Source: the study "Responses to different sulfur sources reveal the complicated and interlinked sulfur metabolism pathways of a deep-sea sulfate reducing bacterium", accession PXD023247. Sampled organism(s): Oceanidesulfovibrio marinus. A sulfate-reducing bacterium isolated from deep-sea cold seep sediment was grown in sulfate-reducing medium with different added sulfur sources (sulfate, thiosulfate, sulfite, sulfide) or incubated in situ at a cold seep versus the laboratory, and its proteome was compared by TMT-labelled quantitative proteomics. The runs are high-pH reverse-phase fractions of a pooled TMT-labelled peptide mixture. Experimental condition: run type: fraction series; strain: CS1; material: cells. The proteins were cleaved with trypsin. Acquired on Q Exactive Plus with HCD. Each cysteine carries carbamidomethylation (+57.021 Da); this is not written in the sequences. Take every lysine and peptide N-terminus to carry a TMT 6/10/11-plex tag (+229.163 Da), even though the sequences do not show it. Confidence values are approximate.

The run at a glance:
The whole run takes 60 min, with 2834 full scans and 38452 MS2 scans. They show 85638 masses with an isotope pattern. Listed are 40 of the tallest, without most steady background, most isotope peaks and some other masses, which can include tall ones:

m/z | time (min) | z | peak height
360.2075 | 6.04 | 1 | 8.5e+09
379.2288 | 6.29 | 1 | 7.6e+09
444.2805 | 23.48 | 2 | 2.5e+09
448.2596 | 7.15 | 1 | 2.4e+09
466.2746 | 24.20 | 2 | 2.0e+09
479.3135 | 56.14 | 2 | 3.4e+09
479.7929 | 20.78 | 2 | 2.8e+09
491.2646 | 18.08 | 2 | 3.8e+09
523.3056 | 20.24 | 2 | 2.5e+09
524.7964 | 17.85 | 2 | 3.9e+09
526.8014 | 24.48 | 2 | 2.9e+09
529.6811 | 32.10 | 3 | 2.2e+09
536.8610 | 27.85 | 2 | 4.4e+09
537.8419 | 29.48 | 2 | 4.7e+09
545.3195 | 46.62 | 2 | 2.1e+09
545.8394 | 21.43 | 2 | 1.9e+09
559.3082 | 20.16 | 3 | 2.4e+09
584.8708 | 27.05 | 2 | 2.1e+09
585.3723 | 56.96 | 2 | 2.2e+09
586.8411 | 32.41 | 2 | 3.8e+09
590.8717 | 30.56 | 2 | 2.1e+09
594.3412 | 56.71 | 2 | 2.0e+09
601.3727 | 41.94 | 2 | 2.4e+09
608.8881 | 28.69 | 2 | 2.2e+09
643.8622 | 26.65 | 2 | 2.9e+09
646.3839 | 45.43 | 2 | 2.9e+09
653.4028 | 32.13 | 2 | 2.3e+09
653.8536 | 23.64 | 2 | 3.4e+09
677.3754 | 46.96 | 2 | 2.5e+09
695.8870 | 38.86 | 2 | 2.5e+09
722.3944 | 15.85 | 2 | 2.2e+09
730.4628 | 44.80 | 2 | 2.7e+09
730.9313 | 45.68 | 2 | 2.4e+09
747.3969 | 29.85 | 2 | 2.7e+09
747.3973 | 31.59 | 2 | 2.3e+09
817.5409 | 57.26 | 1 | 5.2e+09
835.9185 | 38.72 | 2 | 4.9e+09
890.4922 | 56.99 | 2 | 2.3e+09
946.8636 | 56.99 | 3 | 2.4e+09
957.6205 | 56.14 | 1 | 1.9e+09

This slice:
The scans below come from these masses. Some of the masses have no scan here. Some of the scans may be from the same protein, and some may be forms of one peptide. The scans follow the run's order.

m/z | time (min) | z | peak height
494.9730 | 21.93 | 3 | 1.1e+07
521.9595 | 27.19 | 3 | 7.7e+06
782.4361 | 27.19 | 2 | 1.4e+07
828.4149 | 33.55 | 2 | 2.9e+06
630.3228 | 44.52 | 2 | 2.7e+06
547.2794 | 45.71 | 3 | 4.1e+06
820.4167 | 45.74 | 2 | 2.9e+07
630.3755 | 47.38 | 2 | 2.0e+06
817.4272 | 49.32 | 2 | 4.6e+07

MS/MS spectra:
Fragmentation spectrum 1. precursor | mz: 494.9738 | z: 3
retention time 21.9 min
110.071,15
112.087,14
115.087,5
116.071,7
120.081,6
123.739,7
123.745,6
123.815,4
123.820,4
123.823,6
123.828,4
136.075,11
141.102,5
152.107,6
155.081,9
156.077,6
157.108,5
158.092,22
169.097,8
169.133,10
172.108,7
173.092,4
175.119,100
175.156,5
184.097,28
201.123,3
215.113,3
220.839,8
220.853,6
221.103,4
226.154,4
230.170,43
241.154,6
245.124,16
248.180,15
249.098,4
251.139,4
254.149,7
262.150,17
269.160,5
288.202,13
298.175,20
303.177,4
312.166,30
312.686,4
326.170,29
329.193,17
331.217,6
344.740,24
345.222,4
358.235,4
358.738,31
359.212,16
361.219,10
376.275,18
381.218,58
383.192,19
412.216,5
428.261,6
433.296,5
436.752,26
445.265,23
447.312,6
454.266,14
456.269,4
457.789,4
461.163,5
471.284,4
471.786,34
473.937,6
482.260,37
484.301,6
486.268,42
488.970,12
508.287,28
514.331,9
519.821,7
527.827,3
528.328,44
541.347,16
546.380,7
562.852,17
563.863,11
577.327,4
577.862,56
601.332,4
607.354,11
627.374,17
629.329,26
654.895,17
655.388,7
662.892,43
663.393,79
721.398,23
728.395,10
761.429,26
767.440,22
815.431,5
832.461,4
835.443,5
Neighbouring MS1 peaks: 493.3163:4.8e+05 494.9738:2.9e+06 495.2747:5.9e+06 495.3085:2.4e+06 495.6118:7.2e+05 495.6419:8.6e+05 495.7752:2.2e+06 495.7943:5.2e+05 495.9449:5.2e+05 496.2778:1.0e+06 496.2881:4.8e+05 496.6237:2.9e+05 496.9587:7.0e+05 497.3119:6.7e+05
Candidate peptides:
  EKPEIVPGR - near certain
From: Diguanylate phosphodiesterase (DQK91_01710, A0A6P1ZLJ6)
Explained peaks: 112.087 imm R-NH3 | 157.108 y1-H2O | 158.092 y1-NH3 | 175.119 y1 | 215.113 y2-NH3 | 230.170 intact tag | 254.149 internal VPG | 312.166 y3-NH3 | 329.193 y3 | 331.217 a1 | 358.738 b2(2+) | 359.212 b1 | 428.261 y4 | 471.786 b4(2+) | 488.970 parent-H2O(3+) | 528.328 b5(2+) | 541.347 y5 | 562.852 y8(2+) | 577.862 b6(2+) | 654.895 b8(2+) | 767.440 y7

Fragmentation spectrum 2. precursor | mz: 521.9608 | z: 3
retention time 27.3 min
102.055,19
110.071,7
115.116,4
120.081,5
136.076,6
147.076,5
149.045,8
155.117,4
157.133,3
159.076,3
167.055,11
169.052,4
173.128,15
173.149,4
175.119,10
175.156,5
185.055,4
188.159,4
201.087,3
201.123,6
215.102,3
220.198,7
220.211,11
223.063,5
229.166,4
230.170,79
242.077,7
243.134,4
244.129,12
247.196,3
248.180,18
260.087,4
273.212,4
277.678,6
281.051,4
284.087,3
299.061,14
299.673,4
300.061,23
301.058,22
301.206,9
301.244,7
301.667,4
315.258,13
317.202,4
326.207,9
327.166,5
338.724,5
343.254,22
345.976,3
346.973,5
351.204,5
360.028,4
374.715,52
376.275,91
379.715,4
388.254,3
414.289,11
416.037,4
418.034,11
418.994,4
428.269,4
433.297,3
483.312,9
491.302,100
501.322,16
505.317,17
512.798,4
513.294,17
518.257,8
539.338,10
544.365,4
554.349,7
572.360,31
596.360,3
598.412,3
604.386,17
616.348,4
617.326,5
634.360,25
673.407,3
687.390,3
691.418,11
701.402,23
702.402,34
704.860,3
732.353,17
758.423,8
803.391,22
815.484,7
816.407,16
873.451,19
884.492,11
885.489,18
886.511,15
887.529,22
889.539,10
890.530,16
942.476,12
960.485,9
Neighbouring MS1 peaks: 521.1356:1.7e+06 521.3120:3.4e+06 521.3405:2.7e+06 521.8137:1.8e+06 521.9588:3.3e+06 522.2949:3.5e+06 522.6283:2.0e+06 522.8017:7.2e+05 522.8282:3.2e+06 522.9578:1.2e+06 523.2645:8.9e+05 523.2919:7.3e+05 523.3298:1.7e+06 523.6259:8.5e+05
Candidate peptides:
  ALSAEGDSLDK - near certain
From: TetR/AcrR family transcriptional regulator (DQK91_08460, A0A6P1ZHU3)
Explained peaks: 102.055 imm E | 230.170 intact tag | 242.077 internal GDS-H2O | 260.087 internal GDS | 273.212 a1 | 301.206 b1 | 376.275 y1 | 414.289 b2 | 483.312 b3-H2O | 491.302 y2 | 501.322 b3 | 544.365 a4 | 554.349 b4-H2O | 572.360 b4 | 604.386 y3 | 673.407 y4-H2O | 691.418 y4 | 701.402 b5 | 758.423 b6 | 873.451 b7 | 942.476 b8-H2O | 960.485 b8

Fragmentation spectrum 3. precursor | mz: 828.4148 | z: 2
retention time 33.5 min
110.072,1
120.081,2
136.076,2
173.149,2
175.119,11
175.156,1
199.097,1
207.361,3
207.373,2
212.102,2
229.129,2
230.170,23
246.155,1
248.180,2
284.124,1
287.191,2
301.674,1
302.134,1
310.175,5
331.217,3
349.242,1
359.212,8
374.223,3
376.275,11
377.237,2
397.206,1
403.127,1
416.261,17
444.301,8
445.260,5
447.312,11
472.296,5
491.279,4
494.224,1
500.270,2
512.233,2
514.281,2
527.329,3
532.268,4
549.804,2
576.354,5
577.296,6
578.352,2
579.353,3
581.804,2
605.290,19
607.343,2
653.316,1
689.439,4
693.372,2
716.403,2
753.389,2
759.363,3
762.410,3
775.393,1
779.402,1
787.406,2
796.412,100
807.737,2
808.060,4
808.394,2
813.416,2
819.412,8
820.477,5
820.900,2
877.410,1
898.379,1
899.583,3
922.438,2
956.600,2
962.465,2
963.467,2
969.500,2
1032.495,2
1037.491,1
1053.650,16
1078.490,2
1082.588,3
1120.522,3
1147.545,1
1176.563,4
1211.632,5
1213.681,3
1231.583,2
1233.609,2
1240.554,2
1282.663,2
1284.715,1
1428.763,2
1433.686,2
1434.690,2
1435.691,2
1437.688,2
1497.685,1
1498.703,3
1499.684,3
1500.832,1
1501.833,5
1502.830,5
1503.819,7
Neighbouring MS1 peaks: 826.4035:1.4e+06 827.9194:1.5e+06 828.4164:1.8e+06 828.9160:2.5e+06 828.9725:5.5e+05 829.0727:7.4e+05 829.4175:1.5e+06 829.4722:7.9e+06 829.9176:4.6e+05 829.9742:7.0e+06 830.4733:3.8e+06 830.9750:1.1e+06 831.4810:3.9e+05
Candidate peptides:
  EIM[Oxidation]EEFTDAVAR - near certain
From: TetR/AcrR family transcriptional regulator (DQK91_08460, A0A6P1ZHU3)
Explained peaks: 120.081 imm F | 175.119 y1 | 229.129 y2-NH3 | 230.170 intact tag | 246.155 y2 | 331.217 a1 | 359.212 b1 | 416.261 y4 | 444.301 a2 | 472.296 b2 | 779.402 y7 | 796.412 parent-CH4SO(2+) | 813.416 b5-CH4SO | 877.410 b5 | 1037.491 y9 | 1120.522 y10-CH4SO | 1176.563 b8-CH4SO | 1233.609 y11-CH4SO | 1240.554 b8

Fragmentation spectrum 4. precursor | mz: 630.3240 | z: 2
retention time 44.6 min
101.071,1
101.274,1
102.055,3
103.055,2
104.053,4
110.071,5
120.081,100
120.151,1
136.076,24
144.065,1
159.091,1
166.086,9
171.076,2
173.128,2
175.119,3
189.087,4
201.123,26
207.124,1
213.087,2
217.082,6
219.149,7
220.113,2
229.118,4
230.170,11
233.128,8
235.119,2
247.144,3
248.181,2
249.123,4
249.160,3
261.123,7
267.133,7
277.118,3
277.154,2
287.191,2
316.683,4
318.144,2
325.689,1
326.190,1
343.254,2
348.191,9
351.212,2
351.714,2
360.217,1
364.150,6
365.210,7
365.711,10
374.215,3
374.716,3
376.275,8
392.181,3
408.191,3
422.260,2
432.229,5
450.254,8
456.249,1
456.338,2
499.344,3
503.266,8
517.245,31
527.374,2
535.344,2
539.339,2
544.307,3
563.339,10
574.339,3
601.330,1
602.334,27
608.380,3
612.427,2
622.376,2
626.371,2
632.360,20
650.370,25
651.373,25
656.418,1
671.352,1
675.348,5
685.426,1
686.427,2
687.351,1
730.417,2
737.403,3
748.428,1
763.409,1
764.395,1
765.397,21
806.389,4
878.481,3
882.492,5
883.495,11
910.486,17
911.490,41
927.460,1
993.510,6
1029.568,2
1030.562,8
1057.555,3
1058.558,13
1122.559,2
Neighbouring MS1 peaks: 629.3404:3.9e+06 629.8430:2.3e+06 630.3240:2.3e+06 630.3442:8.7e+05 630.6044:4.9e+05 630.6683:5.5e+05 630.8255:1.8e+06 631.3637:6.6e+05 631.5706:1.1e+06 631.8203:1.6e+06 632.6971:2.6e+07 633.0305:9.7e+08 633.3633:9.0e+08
Candidate peptides:
  SDAVYIDTF - near certain
From: Diguanylate phosphodiesterase (DQK91_01710, A0A6P1ZLJ6)
Explained peaks: 120.081 imm F | 136.076 imm Y | 166.086 y1 | 230.170 intact tag | 249.123 y2-H2O | 267.133 y2 | 364.150 y3-H2O | 392.181 internal YID | 432.229 b2 | 503.266 b3 | 574.339 a4 | 602.334 b4 | 737.403 a5 | 765.397 b5 | 878.481 b6 | 993.510 b7

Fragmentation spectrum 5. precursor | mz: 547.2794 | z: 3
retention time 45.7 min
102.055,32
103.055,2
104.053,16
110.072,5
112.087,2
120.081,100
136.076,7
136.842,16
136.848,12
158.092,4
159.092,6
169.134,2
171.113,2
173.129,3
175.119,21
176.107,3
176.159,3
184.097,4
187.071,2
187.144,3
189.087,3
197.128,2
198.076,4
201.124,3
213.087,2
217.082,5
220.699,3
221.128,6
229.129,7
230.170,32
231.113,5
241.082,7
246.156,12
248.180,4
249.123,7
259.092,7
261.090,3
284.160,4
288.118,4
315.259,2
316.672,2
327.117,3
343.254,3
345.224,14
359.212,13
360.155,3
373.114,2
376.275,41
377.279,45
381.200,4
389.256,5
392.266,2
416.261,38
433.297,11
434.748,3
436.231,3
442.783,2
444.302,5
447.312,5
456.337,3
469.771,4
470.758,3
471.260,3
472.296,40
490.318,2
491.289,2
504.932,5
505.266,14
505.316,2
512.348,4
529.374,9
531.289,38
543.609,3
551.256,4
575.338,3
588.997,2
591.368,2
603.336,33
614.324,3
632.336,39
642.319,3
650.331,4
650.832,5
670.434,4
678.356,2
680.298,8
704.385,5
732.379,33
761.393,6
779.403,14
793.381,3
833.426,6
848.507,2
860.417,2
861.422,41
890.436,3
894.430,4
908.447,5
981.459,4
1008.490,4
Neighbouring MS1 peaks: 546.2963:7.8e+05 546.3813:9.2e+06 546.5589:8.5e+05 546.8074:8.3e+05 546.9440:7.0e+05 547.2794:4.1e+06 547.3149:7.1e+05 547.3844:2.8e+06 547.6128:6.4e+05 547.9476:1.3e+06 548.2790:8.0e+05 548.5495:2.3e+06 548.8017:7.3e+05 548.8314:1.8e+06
Against scan 3, this peptide measures about 16.00 Da lighter. The peaks in common include that scan's b1, b2, y1, y2, y4 and y7. Shifted by that mass: scan 3's b5 to 861.422.
Candidate peptides:
  EIMEEFTDAVAR - near certain
From: TetR/AcrR family transcriptional regulator (DQK91_08460, A0A6P1ZHU3)
Explained peaks: 102.055 imm E | 104.053 imm M | 112.087 imm R-NH3 | 120.081 imm F | 158.092 y1-NH3 | 171.113 internal AV | 175.119 y1 | 187.071 internal DA | 189.087 internal TD-CO | 217.082 internal TD | 221.128 internal FT-CO | 229.129 y2-NH3 | 230.170 intact tag | 231.113 internal FT-H2O | 241.082 internal EE-H2O | 246.156 y2 | 249.123 internal FT | 259.092 internal EE | 261.090 internal ME | 288.118 internal TDA | 316.672 y6(2+) | 345.224 y3 | 359.212 b1 | 381.200 y7-H2O(2+) | 416.261 y4 | 444.302 a2 | 472.296 b2 | 531.289 y5 | 575.338 a3 | 603.336 b3 | 614.324 y6-H2O | 632.336 y6 | 704.385 a4 | 732.379 b4 | 761.393 y7-H2O | 779.403 y7 | 833.426 a5 | 861.422 b5 | 890.436 y8-H2O | 908.447 y8 | 1008.490 b6

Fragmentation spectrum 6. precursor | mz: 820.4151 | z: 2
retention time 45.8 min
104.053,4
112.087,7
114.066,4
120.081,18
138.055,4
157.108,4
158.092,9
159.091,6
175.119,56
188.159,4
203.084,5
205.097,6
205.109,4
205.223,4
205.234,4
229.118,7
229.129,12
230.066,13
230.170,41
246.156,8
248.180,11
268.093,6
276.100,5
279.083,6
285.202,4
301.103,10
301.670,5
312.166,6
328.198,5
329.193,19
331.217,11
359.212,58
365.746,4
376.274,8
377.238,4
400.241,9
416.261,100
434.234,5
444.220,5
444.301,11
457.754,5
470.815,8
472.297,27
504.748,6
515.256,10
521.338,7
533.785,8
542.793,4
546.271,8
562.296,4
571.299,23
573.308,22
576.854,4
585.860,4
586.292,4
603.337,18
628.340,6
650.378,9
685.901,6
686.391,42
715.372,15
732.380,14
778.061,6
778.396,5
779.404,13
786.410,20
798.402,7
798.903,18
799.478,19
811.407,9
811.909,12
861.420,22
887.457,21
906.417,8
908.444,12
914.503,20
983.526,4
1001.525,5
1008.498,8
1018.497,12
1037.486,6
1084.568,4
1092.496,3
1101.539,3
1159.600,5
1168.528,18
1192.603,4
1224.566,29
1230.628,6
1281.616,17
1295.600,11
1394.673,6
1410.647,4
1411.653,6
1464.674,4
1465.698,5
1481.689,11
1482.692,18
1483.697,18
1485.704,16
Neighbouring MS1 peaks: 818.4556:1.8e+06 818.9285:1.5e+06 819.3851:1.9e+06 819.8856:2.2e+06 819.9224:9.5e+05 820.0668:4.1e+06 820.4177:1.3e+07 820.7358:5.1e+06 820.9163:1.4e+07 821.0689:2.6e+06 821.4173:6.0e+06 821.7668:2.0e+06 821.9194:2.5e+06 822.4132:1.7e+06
Same neutral mass as scan 5, at another charge and at about the same time. Shared peaks include scan 5's b4, b5, b6, y1, y2, y4, y7 and y8.
Candidate peptides:
  EIMEEFTDAVAR - near certain
From: TetR/AcrR family transcriptional regulator (DQK91_08460, A0A6P1ZHU3)
Explained peaks: 104.053 imm M | 112.087 imm R-NH3 | 120.081 imm F | 157.108 y1-H2O | 158.092 y1-NH3 | 175.119 y1 | 229.129 y2-NH3 | 230.170 intact tag | 246.156 y2 | 328.198 y3-NH3 | 331.217 a1 | 359.212 b1 | 416.261 y4 | 444.301 a2 | 472.297 b2 | 603.337 b3 | 732.380 b4 | 779.404 y7 | 811.407 parent-H2O(2+) | 811.909 parent-H2O(2+) isotope | 861.420 b5 | 908.444 y8 | 1008.498 b6 | 1037.486 y9 | 1168.528 y10 | 1224.566 b8 | 1281.616 y11 | 1295.600 b9 | 1394.673 b10 | 1465.698 b11

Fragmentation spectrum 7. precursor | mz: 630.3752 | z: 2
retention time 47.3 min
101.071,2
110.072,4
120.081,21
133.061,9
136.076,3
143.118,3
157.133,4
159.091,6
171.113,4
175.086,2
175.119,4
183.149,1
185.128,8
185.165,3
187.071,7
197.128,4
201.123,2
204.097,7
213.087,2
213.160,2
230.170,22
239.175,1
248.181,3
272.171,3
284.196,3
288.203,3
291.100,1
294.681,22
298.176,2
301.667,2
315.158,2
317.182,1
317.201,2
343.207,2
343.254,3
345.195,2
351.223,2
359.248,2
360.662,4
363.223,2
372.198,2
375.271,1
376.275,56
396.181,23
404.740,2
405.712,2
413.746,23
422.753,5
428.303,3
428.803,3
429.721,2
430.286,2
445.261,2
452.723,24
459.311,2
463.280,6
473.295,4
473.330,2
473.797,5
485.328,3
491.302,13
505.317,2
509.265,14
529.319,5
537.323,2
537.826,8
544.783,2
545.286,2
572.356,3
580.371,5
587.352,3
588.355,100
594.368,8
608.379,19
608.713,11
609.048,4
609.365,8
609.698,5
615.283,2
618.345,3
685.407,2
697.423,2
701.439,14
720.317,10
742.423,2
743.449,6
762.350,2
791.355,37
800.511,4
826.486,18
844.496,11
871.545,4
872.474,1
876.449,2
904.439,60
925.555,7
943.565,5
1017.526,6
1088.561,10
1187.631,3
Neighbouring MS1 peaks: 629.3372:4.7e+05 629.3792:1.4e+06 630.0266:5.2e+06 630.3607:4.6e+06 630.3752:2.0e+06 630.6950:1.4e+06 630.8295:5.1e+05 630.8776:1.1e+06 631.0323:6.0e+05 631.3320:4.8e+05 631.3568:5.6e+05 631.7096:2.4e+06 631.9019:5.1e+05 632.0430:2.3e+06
Candidate peptides:
  DIATLTVIAN - very likely
From: Diguanylate phosphodiesterase (DQK91_01710, A0A6P1ZLJ6)
Explained peaks: 133.061 y1 | 187.071 y2-NH3 | 204.097 y2 | 230.170 intact tag | 317.182 y3 | 317.201 a1 | 345.195 b1 | 430.286 a2 | 529.319 b3 | 743.449 b5 | 826.486 b6-H2O | 844.496 b6 | 925.555 b7-H2O | 943.565 b7

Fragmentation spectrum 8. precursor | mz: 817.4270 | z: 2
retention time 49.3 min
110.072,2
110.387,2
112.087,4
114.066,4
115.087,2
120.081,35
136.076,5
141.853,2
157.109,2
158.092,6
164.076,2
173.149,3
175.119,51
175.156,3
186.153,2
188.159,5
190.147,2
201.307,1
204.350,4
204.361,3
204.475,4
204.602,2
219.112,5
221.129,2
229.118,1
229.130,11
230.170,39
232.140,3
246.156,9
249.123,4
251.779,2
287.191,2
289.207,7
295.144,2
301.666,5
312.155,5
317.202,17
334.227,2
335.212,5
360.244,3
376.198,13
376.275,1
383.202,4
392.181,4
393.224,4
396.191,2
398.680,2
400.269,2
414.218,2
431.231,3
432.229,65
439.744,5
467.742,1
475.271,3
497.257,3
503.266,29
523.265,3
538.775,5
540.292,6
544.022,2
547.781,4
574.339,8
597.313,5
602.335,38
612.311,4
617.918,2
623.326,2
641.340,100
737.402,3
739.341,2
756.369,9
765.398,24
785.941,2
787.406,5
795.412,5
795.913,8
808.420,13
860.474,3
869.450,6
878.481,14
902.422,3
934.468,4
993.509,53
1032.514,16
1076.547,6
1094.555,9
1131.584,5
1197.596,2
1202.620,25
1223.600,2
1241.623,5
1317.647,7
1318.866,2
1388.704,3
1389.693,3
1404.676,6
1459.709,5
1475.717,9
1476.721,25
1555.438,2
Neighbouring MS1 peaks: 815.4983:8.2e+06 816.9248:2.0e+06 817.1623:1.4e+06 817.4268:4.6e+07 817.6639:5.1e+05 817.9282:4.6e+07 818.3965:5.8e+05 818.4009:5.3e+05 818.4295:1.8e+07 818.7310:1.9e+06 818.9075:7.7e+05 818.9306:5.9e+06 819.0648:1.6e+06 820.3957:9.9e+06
Compared with scan 4, the neutral mass is about 374.21 Da heavier. The peaks in common include scan 4's b2, b3, b4, b5, b6 and b7. Moved by the same mass: scan 4's y1 to 540.292 (y4 here), y2 to 641.340 (y5 here).
Candidate peptides:
  SDAVYIDTFFAR - near certain
From: Diguanylate phosphodiesterase (DQK91_01710, A0A6P1ZLJ6)
Explained peaks: 112.087 imm R-NH3 | 120.081 imm F | 136.076 imm Y | 157.109 y1-H2O | 158.092 y1-NH3 | 175.119 y1 | 219.112 internal FA | 221.129 internal TF-CO | 229.118 internal ID | 229.130 y2-NH3 | 230.170 intact tag | 246.156 y2 | 249.123 internal TF | 289.207 a1 | 295.144 internal FF | 317.202 b1 | 376.198 y3-NH3 | 392.181 internal YID | 393.224 y3 | 396.191 internal TFF | 414.218 b2-H2O | 432.229 b2 | 475.271 a3 | 503.266 b3 | 523.265 y4-NH3 | 540.292 y4 | 574.339 a4 | 602.335 b4 | 623.326 y5-H2O | 641.340 y5 | 737.402 a5 | 739.341 y6-NH3 | 756.369 y6 | 765.398 b5 | 808.420 parent-H2O(2+) | 860.474 b6-H2O | 869.450 y7 | 878.481 b6 | 993.509 b7 | 1032.514 y8 | 1076.547 b8-H2O | 1094.555 b8 | 1131.584 y9 | 1202.620 y10 | 1241.623 b9 | 1317.647 y11 | 1388.704 b10

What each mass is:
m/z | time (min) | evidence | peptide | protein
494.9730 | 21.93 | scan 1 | EKPEIVPGR | Diguanylate phosphodiesterase (A0A6P1ZLJ6)
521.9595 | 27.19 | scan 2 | ALSAEGDSLDK | TetR/AcrR family transcriptional regulator (A0A6P1ZHU3)
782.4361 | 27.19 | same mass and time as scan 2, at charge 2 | ALSAEGDSLDK | TetR/AcrR family transcriptional regulator (A0A6P1ZHU3)
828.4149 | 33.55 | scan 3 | EIM[Oxidation]EEFTDAVAR | TetR/AcrR family transcriptional regulator (A0A6P1ZHU3)
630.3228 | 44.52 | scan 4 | SDAVYIDTF | Diguanylate phosphodiesterase (A0A6P1ZLJ6)
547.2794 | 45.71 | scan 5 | EIMEEFTDAVAR | TetR/AcrR family transcriptional regulator (A0A6P1ZHU3)
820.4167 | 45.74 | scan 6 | EIMEEFTDAVAR | TetR/AcrR family transcriptional regulator (A0A6P1ZHU3)
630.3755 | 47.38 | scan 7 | DIATLTVIAN | Diguanylate phosphodiesterase (A0A6P1ZLJ6)
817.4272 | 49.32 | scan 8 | SDAVYIDTFFAR | Diguanylate phosphodiesterase (A0A6P1ZLJ6)

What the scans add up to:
- Scans 1, 4, 7 and 8: 4 peptides of Diguanylate phosphodiesterase (DQK91_01710, A0A6P1ZLJ6). These scans cover residues 35-46, 78-87 and 227-235 of its 449 residues.
- Scans 2, 3, 5 and 6: 2 peptides of TetR/AcrR family transcriptional regulator (DQK91_08460, A0A6P1ZHU3). These scans cover residues 88-98 and 139-150 of its 223 residues.